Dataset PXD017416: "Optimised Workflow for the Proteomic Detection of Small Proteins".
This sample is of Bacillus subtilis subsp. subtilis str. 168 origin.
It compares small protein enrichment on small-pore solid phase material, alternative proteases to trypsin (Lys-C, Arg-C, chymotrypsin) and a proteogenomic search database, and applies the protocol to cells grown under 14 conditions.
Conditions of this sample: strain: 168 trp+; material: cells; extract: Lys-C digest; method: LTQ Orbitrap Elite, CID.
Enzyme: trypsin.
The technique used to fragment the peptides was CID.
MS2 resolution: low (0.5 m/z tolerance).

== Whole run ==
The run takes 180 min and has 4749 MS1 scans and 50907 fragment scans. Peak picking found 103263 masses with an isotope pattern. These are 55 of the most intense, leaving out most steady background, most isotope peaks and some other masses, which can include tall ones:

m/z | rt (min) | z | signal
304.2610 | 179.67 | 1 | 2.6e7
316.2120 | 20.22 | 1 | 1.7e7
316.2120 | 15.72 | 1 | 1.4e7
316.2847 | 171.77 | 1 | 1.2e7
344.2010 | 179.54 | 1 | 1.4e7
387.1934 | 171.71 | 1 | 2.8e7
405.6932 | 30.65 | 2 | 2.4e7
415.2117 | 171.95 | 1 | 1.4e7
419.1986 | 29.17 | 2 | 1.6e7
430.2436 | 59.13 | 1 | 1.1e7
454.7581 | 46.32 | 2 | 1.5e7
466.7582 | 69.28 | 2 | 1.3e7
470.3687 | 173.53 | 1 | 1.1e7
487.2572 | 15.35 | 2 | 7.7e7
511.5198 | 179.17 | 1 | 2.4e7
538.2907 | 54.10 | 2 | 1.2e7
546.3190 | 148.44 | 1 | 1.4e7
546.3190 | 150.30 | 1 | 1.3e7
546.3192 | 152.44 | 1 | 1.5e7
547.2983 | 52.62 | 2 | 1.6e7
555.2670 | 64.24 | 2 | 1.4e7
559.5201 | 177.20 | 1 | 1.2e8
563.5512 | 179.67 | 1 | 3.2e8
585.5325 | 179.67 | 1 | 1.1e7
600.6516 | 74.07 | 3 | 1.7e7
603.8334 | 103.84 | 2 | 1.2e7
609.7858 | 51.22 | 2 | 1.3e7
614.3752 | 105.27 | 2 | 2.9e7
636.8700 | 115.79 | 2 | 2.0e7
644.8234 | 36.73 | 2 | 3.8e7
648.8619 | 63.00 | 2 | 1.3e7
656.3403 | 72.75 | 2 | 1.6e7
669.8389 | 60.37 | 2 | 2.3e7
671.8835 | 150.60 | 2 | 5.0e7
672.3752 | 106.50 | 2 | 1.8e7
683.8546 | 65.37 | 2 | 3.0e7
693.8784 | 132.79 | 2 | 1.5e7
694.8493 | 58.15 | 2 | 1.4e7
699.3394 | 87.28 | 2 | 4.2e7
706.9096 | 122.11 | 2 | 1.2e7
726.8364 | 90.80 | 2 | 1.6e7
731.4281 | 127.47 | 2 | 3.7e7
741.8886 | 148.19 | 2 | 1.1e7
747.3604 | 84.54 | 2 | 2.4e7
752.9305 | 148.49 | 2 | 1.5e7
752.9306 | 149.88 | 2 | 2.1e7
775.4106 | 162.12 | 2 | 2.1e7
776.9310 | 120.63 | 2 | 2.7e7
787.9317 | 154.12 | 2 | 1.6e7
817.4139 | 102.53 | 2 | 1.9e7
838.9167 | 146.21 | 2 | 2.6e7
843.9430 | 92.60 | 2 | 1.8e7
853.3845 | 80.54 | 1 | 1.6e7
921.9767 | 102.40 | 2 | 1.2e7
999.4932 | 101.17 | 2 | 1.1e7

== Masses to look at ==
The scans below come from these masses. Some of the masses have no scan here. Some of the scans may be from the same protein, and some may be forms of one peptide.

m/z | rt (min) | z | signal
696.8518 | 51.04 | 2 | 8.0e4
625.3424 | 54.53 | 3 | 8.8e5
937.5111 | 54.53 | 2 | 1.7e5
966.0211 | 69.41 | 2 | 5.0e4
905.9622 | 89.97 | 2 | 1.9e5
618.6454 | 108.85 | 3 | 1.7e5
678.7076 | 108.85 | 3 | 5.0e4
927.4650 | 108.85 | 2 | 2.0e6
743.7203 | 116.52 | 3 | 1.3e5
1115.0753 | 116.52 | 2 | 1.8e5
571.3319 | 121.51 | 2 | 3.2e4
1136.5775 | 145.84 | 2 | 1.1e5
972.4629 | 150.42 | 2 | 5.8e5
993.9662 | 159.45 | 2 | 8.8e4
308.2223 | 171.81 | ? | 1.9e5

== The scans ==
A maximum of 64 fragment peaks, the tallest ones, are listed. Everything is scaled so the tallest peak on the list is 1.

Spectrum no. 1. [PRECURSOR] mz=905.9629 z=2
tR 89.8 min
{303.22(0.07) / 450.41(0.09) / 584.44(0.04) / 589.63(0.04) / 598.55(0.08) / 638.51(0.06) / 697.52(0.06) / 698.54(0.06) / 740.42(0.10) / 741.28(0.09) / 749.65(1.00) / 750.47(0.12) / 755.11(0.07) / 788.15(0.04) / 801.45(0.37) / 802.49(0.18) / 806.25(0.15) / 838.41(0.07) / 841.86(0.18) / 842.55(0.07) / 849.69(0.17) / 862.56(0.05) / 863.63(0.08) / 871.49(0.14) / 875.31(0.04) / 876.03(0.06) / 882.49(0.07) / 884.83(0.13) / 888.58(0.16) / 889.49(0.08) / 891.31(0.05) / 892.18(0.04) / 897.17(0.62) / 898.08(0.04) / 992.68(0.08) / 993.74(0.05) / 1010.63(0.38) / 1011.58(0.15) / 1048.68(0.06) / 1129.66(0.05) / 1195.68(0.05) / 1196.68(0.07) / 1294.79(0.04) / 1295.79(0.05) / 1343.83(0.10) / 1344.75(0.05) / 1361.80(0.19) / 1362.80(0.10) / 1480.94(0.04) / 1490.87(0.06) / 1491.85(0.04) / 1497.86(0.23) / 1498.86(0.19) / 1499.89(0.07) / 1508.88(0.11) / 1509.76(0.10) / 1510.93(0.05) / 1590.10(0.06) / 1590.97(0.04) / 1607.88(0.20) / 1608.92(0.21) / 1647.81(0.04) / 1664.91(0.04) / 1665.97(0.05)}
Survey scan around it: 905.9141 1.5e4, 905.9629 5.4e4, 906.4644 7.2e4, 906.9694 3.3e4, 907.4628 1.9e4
Best match: EALPGTIRGDYGMFVGK [0.99]
Protein: Nucleoside diphosphate kinase (ndk, P31103)
Ions assigned: 303.22 is y3 | 450.41 is y4 | 638.51 is y6 | 740.42 is y14-18^2+ | 749.65 is y14^2+ | 801.45 is y7 | 802.49 is y7 13C | 806.25 is y15^2+ | 841.86 is y16^2+ | 897.17 is parent-18^2+ | 992.68 is b10-18 | 1010.63 is b10 | 1011.58 is b10 13C | 1129.66 is y10 | 1343.83 is y12 | 1361.80 is b13 | 1362.80 is b13 13C | 1490.87 is b14-18 | 1497.86 is y14 | 1498.86 is y14 13C | 1508.88 is b14 | 1509.76 is b14 13C | 1607.88 is b15 | 1608.92 is b15 13C | 1647.81 is b16-17

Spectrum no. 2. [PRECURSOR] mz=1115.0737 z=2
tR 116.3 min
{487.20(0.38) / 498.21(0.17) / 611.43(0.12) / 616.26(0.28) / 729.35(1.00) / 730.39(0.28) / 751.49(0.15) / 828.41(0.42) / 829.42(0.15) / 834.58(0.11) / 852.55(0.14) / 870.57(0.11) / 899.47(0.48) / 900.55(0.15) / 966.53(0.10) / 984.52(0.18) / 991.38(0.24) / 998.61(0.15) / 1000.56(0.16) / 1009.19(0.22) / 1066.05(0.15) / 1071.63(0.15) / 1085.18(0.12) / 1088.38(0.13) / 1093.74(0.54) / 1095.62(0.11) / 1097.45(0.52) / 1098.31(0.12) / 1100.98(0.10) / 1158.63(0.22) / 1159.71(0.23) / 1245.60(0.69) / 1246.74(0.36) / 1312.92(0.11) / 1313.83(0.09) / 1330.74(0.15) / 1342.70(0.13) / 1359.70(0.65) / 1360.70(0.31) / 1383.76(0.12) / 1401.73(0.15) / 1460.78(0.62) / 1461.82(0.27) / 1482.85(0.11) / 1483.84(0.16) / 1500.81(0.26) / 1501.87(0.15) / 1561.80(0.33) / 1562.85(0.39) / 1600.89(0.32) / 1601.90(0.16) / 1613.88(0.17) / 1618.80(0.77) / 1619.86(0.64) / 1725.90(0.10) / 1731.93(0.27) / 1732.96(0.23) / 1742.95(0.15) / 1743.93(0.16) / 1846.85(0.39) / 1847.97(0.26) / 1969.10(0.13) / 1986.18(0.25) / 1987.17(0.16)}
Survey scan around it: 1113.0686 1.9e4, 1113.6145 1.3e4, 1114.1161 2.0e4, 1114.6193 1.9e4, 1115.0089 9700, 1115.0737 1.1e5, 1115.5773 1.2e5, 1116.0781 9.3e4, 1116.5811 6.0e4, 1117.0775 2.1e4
Best match: VIGIDLGTTNSC[Carbamidomethyl]VAVLEGGEPK [0.99]
Protein: Chaperone protein DnaK (dnaK, P17820)
Ions assigned: 487.20 is y5 | 498.21 is b5 | 611.43 is b6 | 616.26 is y6 | 729.35 is y7 | 730.39 is y7 13C | 751.49 is b8-18 | 828.41 is y8 | 829.42 is y8 13C | 852.55 is b9-18 | 870.57 is b9 | 899.47 is y9 | 900.55 is y9 13C | 966.53 is b10-18 | 984.52 is b10 | 998.61 is y10 | 1009.19 is y20^2+ | 1071.63 is b11 | 1158.63 is y11 | 1245.60 is y12 | 1246.74 is y12 13C | 1330.74 is b13 | 1342.70 is y13-17 | 1359.70 is y13 | 1360.70 is y13 13C | 1383.76 is b14-18 | 1401.73 is b14 | 1460.78 is y14 | 1461.82 is y14 13C | 1482.85 is b15-18 | 1483.84 is b15-17 | 1500.81 is b15 | 1501.87 is b15 13C | 1561.80 is y15 | 1562.85 is y15 13C | 1613.88 is b16 | 1618.80 is y16 | 1619.86 is y16 13C | 1725.90 is b17-17 | 1731.93 is y17 | 1732.96 is y17 13C | 1742.95 is b17 | 1743.93 is b17 13C | 1846.85 is y18 | 1847.97 is y18 13C

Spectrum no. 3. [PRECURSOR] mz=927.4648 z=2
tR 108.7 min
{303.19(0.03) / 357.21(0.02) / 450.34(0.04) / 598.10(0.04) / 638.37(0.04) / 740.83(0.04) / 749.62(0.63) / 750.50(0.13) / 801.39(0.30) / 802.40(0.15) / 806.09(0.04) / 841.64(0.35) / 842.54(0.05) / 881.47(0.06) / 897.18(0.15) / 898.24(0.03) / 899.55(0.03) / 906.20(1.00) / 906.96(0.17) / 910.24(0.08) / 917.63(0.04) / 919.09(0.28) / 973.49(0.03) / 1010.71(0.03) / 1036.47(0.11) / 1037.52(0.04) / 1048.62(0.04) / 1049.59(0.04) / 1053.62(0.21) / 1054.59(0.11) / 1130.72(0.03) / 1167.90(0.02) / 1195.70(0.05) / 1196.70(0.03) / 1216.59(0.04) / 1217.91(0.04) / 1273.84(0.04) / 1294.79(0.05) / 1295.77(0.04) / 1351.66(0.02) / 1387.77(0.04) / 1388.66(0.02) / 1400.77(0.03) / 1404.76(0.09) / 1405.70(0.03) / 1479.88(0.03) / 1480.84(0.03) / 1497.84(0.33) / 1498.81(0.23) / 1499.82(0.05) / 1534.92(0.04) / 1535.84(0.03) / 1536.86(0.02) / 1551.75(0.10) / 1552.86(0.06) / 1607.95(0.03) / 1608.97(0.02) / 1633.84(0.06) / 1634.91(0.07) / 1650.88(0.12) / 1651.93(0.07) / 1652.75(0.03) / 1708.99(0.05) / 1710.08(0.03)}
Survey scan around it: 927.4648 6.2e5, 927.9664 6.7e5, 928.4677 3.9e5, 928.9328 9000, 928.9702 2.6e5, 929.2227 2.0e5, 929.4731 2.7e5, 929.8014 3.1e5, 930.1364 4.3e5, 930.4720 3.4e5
Compared with scan 1, the neutral mass is about 43.00 Da heavier. Recurring here: scan 1's y3, y4, y6, y7, y14, y14^2+, y15^2+ and y16^2+. Shifted by that mass: scan 1's b10 to 1053.62, b13 to 1404.76, b14 to 1551.75, b15 to 1650.88.
Best match: [Carbamyl]-EALPGTIRGDYGMFVGK [0.90]
Protein: Nucleoside diphosphate kinase (ndk, P31103)
Ions assigned: 303.19 is y3 | 357.21 is b3 | 450.34 is y4 | 638.37 is y6 | 749.62 is y14^2+ | 801.39 is y7 | 802.40 is y7 13C | 806.09 is y15^2+ | 841.64 is y16^2+ | 881.47 is b8 | 899.55 is y8-17 | 973.49 is y9 | 1036.47 is b10-17 | 1037.52 is b10-17 13C | 1053.62 is b10 | 1054.59 is b10 13C | 1216.59 is b11 | 1387.77 is b13-17 | 1388.66 is b13-17 13C | 1400.77 is y13 | 1404.76 is b13 | 1405.70 is b13 13C | 1479.88 is y14-18 | 1497.84 is y14 | 1498.81 is y14 13C | 1534.92 is b14-17 | 1535.84 is b14-17 13C | 1551.75 is b14 | 1552.86 is b14 13C | 1633.84 is b15-17 | 1634.91 is b15-17 13C | 1650.88 is b15 | 1651.93 is b15 13C

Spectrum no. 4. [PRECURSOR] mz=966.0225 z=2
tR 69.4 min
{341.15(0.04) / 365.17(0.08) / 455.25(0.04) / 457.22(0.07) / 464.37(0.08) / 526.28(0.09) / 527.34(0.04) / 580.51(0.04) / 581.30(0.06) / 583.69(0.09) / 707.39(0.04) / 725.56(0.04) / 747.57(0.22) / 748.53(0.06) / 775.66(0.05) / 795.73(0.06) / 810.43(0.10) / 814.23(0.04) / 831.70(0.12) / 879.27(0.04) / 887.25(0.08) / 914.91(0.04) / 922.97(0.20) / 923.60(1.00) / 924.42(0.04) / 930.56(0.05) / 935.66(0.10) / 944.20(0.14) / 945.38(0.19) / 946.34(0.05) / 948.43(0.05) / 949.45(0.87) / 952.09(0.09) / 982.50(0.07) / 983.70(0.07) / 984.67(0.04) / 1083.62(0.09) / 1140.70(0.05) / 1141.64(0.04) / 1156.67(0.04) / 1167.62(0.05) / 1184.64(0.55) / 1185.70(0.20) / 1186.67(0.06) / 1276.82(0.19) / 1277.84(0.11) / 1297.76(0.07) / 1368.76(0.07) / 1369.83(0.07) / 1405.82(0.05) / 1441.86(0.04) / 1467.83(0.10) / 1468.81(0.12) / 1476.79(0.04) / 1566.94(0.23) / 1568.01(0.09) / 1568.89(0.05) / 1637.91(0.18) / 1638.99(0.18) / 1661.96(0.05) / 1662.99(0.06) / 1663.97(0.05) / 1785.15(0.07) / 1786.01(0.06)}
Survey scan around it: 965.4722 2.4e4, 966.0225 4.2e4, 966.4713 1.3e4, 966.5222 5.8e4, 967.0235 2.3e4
Best match: [Carbamidomethyl]-VIANAEGNRTTPSVVAFK [0.75]
Protein: Chaperone protein DnaK (dnaK, P17820), if the peptide is right
Ions assigned: 341.15 is b3 | 365.17 is y3 | 455.25 is b4 | 464.37 is y4 | 526.28 is b5 | 527.34 is b5 13C | 747.57 is y7 | 748.53 is y7 13C | 831.70 is y16^2+ | 949.45 is y9 | 982.50 is b9 | 1083.62 is b10 | 1156.67 is a11 | 1167.62 is b11-17 | 1184.64 is b11 | 1185.70 is b11 13C | 1276.82 is y12 | 1277.84 is y12 13C | 1368.76 is b13 | 1369.83 is b13 13C | 1405.82 is y13 | 1467.83 is b14 | 1468.81 is b14 13C | 1476.79 is y14 | 1566.94 is b15 | 1568.01 is b15 13C | 1637.91 is b16 | 1638.99 is b16 13C | 1661.96 is y16 | 1662.99 is y16 13C | 1785.15 is b17 | 1786.01 is b17 13C

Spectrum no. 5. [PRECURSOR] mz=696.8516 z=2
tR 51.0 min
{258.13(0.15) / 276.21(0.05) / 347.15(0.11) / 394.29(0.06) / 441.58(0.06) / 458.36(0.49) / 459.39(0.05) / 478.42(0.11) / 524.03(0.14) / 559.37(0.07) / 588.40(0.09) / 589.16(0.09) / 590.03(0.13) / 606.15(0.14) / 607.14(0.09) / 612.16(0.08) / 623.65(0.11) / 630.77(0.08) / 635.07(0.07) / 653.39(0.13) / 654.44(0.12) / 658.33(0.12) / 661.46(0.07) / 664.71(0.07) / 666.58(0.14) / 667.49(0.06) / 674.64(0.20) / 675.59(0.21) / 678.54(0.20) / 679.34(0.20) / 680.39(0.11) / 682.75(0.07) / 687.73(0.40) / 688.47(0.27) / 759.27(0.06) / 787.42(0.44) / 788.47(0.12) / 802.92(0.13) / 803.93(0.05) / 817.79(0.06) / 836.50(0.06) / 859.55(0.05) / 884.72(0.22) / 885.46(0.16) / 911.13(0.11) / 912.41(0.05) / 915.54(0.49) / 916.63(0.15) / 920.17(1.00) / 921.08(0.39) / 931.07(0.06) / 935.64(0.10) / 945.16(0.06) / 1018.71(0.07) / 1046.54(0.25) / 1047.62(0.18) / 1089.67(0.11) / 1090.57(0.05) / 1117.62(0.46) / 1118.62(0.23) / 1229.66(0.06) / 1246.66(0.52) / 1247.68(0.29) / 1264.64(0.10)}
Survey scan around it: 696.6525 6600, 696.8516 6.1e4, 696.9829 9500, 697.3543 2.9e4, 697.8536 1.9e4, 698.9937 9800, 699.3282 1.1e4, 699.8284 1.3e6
Best match: [Carbamidomethyl]-LMRVTEQMAEK [0.85]
Protein: Nucleoside diphosphate kinase (ndk, P31103)
Ions assigned: 258.13 is y2-18 | 276.21 is y2 | 347.15 is y3 | 394.29 is b6^2+ | 458.36 is b3 | 459.39 is b3 13C | 478.42 is y4 | 524.03 is b8^2+ | 559.37 is b9^2+ | 588.40 is y5-18 | 612.16 is y10^2+ | 658.33 is b5 | 687.73 is parent-18^2+ | 787.42 is b6 | 788.47 is b6 13C | 836.50 is y7 | 915.54 is b7 | 916.63 is b7 13C | 935.64 is y8 | 1046.54 is b8 | 1047.62 is b8 13C | 1117.62 is b9 | 1118.62 is b9 13C | 1229.66 is b10-17 | 1246.66 is b10 | 1247.68 is b10 13C

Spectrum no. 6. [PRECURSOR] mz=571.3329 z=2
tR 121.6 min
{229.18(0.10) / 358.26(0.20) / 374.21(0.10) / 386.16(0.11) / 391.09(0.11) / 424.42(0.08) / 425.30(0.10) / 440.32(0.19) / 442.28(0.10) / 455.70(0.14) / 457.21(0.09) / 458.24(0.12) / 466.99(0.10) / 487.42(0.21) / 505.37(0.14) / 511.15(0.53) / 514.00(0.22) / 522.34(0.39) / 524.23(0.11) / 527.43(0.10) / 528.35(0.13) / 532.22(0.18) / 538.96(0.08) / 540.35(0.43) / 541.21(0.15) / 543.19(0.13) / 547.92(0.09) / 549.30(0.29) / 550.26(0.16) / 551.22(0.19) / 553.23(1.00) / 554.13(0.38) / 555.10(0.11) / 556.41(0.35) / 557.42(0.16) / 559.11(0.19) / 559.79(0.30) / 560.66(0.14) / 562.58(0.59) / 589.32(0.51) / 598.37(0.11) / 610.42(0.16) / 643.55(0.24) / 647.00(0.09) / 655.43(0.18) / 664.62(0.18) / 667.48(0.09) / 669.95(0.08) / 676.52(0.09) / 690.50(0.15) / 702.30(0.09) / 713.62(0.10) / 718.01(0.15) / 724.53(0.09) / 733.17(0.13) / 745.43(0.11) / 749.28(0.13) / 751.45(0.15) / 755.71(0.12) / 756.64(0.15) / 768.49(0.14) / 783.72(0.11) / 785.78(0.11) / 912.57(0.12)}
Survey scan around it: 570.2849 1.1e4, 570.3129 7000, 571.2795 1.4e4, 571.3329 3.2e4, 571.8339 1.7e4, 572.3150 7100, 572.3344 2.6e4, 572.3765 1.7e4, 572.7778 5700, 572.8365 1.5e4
Best match: unidentified

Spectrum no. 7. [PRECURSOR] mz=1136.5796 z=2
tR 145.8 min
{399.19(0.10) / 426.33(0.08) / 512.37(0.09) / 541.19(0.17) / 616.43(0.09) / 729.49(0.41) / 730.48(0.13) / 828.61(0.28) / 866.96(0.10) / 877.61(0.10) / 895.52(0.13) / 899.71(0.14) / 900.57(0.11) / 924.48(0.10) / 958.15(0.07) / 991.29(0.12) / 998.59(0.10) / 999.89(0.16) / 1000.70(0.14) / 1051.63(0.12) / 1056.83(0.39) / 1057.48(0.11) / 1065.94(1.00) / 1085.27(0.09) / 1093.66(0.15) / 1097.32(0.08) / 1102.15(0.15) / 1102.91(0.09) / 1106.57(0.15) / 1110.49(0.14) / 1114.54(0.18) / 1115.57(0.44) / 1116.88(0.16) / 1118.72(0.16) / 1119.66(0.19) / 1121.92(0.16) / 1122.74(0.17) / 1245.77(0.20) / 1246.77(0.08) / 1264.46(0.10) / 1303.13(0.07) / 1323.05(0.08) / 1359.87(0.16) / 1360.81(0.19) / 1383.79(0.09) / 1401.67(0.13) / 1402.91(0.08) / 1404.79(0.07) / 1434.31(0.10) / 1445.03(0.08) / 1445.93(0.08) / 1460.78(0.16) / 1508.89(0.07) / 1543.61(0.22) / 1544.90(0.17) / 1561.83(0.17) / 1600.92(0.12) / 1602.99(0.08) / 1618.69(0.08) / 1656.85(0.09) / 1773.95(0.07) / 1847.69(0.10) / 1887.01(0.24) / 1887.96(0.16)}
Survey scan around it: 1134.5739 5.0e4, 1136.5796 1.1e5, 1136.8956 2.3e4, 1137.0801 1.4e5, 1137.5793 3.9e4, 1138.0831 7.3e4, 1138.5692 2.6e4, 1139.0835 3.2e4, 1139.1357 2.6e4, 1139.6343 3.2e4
Relative to scan 2, this peptide measures about 43.01 Da heavier. Recurring here: that scan's y8, y9, y10, y12, y13, y14, y15 and y16. Moved by the same mass: scan 2's b5 to 541.19, b11 to 1114.54, b16 to 1656.85.
Best match: [Carbamyl]-VIGIDLGTTNSC[Carbamidomethyl]VAVLEGGEPK [0.90]
Protein: Chaperone protein DnaK (dnaK, P17820)
Ions assigned: 426.33 is b4 | 541.19 is b5 | 616.43 is y6 | 729.49 is y7 | 730.48 is y7 13C | 828.61 is y8 | 895.52 is b9-18 | 899.71 is y9 | 998.59 is y10 | 1056.83 is y21-18^2+ | 1065.94 is y21^2+ | 1114.54 is b11 | 1245.77 is y12 | 1246.77 is y12 13C | 1359.87 is y13 | 1460.78 is y14 | 1544.90 is y15-17 | 1561.83 is y15 | 1600.92 is y16-18 | 1618.69 is y16 | 1656.85 is b16

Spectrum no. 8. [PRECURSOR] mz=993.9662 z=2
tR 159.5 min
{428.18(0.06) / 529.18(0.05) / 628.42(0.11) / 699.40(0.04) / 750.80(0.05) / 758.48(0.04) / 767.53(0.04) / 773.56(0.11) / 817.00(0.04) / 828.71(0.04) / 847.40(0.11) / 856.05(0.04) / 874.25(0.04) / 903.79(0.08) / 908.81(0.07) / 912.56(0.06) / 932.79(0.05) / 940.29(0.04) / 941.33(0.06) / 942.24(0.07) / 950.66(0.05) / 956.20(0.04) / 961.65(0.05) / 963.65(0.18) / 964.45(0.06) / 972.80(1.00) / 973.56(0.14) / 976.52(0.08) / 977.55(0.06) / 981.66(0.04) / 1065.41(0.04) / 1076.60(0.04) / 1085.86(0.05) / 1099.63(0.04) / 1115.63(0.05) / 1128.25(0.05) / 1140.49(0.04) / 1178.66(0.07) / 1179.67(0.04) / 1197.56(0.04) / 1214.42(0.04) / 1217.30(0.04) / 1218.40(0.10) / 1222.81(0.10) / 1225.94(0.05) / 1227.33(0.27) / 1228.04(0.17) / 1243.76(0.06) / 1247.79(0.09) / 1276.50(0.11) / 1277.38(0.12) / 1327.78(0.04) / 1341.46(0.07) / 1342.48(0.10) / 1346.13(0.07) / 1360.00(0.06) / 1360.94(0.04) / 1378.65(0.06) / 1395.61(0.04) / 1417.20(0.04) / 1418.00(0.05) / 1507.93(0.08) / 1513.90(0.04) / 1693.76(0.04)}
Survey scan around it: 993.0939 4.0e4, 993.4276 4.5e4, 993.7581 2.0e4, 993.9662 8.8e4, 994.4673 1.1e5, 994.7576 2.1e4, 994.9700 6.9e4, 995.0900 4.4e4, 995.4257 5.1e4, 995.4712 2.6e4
Best match: [Carbamyl]-NEELVSYQQLMAGWIY [0.40]
Protein: Nucleoside diphosphate kinase (ndk, P31103), if the peptide is right
Ions assigned: 529.18 is b4 | 628.42 is b5 | 963.65 is y8-18 | 981.66 is y8 | 1247.79 is b10 | 1378.65 is b11

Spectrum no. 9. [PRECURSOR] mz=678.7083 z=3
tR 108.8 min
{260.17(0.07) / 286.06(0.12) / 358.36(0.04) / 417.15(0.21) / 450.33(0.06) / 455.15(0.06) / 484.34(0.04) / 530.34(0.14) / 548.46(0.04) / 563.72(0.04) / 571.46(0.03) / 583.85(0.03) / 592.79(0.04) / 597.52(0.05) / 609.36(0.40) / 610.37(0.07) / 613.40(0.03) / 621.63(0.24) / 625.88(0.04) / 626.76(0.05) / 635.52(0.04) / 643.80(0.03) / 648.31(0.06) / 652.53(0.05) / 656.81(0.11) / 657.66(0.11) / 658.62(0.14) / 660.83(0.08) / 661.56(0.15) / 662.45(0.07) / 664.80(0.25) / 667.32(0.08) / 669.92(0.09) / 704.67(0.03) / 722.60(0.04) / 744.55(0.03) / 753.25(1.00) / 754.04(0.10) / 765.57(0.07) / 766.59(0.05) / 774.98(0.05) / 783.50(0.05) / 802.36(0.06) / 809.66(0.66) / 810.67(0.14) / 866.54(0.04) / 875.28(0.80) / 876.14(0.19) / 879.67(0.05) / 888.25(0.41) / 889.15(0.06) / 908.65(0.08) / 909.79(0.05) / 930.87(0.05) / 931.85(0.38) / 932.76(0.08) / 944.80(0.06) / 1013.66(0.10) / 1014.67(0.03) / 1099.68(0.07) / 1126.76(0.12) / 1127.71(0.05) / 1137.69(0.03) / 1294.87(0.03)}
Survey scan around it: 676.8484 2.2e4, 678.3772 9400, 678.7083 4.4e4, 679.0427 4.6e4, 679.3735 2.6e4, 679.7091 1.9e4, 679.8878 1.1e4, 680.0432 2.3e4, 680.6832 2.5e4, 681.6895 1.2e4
Best match: [Carbamyl]-EIMIPRTEIVSLPHDIK [0.90]
Protein: UPF0053 protein YhdP (yhdP, O07585)
Ions assigned: 260.17 is y2 | 286.06 is b2 | 358.36 is y3-17 | 417.15 is b3 | 455.15 is y8^2+ | 530.34 is b4 | 609.36 is y5 | 610.37 is y5 13C | 613.40 is b10^2+ | 621.63 is y16^3+ | 656.81 is b11^2+ | 722.60 is y6 | 753.25 is y13^2+ | 765.57 is b6-18 | 766.59 is b6-18 13C | 783.50 is b6 | 809.66 is y7 or y14^2+ | 875.28 is y15^2+ | 888.25 is b15^2+ | 908.65 is y8 | 909.79 is y8 13C | 931.85 is y16^2+ | 944.80 is b16^2+ | 1013.66 is b8 | 1014.67 is b8 13C | 1126.76 is b9 | 1127.71 is b9 13C | 1294.87 is b11-18

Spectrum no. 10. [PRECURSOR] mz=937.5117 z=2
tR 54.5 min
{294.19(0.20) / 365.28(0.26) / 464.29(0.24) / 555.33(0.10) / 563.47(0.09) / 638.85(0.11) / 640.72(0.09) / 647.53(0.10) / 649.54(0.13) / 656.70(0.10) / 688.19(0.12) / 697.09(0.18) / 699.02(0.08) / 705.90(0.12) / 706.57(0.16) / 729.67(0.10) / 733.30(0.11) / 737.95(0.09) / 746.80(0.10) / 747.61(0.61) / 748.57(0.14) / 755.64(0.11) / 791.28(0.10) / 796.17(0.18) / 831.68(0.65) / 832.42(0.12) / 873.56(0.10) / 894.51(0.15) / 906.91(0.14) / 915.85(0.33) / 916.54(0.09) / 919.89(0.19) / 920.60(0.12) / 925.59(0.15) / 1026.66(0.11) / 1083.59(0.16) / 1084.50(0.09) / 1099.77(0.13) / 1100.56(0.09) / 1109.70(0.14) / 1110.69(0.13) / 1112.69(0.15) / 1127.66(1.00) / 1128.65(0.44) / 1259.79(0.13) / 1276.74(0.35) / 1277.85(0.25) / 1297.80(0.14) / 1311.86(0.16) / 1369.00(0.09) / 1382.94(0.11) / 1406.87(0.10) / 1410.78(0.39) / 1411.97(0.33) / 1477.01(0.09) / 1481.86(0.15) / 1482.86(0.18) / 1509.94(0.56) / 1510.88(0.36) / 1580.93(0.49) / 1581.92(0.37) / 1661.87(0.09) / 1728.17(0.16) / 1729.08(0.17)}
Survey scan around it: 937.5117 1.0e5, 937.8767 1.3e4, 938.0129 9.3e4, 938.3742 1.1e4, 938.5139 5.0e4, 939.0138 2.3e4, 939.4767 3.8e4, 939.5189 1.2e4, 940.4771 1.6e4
Best match: VIANAEGNRTTPSVVAFK [0.99]
Protein: Chaperone protein DnaK (dnaK, P17820)
Ions assigned: 294.19 is y2 | 365.28 is y3 | 464.29 is y4 | 563.47 is y5 | 638.85 is y12^2+ | 747.61 is y7 | 748.57 is y7 13C | 755.64 is b15^2+ | 796.17 is y15^2+ | 831.68 is y16^2+ | 925.59 is b9 | 1026.66 is b10 | 1109.70 is b11-18 | 1127.66 is b11 | 1128.65 is b11 13C | 1259.79 is y12-17 | 1276.74 is y12 | 1277.85 is y12 13C | 1311.86 is b13 | 1410.78 is b14 | 1411.97 is b14 13C | 1477.01 is y14 | 1509.94 is b15 | 1510.88 is b15 13C | 1580.93 is b16 | 1581.92 is b16 13C | 1661.87 is y16 | 1728.17 is b17 | 1729.08 is b17 13C

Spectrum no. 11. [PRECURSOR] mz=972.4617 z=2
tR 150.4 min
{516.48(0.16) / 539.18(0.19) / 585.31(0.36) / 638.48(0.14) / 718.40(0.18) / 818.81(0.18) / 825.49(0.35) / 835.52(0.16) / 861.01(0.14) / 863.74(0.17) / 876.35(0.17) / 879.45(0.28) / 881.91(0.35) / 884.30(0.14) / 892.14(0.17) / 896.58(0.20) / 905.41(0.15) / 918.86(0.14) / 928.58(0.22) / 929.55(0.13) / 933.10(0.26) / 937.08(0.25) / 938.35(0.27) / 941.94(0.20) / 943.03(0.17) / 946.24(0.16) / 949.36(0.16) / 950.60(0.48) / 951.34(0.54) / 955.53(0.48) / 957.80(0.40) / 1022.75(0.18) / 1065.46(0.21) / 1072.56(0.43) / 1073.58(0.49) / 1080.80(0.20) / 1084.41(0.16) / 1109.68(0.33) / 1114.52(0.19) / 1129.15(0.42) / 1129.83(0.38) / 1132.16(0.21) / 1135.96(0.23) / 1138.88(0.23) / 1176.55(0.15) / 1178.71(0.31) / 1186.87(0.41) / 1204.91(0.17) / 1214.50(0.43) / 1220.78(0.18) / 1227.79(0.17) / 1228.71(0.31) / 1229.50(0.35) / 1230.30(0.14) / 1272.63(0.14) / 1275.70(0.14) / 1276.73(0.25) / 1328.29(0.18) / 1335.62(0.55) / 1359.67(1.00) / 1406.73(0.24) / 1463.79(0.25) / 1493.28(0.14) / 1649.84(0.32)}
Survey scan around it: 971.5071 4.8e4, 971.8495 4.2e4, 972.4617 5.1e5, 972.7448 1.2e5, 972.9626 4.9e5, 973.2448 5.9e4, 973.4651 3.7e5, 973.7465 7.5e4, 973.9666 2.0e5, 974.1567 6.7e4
Best match: NEELVSYQQLMAGWIY [0.99]
Protein: Nucleoside diphosphate kinase (ndk, P31103)
Ions assigned: 585.31 is b5 | 835.52 is b7 or y7-18 | 1109.68 is y9 | 1272.63 is y10 | 1335.62 is b11 | 1359.67 is y11 | 1406.73 is b12 | 1463.79 is b13 | 1649.84 is b14

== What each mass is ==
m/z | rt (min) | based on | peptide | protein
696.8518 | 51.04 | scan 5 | [Carbamidomethyl]-LMRVTEQMAEK | ndk
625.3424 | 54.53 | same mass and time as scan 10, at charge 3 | VIANAEGNRTTPSVVAFK | dnaK
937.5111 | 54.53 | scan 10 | VIANAEGNRTTPSVVAFK | dnaK
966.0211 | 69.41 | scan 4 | [Carbamidomethyl]-VIANAEGNRTTPSVVAFK (uncertain) | dnaK, if the peptide is right
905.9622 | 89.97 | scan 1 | EALPGTIRGDYGMFVGK | ndk
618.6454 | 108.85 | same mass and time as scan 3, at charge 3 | [Carbamyl]-EALPGTIRGDYGMFVGK | ndk
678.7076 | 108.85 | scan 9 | [Carbamyl]-EIMIPRTEIVSLPHDIK | yhdP
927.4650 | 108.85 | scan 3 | [Carbamyl]-EALPGTIRGDYGMFVGK | ndk
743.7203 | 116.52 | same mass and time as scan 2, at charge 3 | VIGIDLGTTNSC[Carbamidomethyl]VAVLEGGEPK | dnaK
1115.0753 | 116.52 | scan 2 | VIGIDLGTTNSC[Carbamidomethyl]VAVLEGGEPK | dnaK
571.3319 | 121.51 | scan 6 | unlabelled | -
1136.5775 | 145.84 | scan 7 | [Carbamyl]-VIGIDLGTTNSC[Carbamidomethyl]VAVLEGGEPK | dnaK
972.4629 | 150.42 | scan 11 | NEELVSYQQLMAGWIY | ndk
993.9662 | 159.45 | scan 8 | [Carbamyl]-NEELVSYQQLMAGWIY (only a guess) | ndk, if the peptide is right
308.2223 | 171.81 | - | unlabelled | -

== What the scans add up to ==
- Scans 1, 3, 5 and 11: 3 peptides of Nucleoside diphosphate kinase (ndk, P31103). These scans cover residues 38-48, 96-112 and 134-149 of its 149 residues. Scan 8 may belong here too.
- Scans 2, 7 and 10: 2 peptides of Chaperone protein DnaK (dnaK, P17820). These scans cover residues 4-43 of its 611 residues. Scan 4 may belong here too.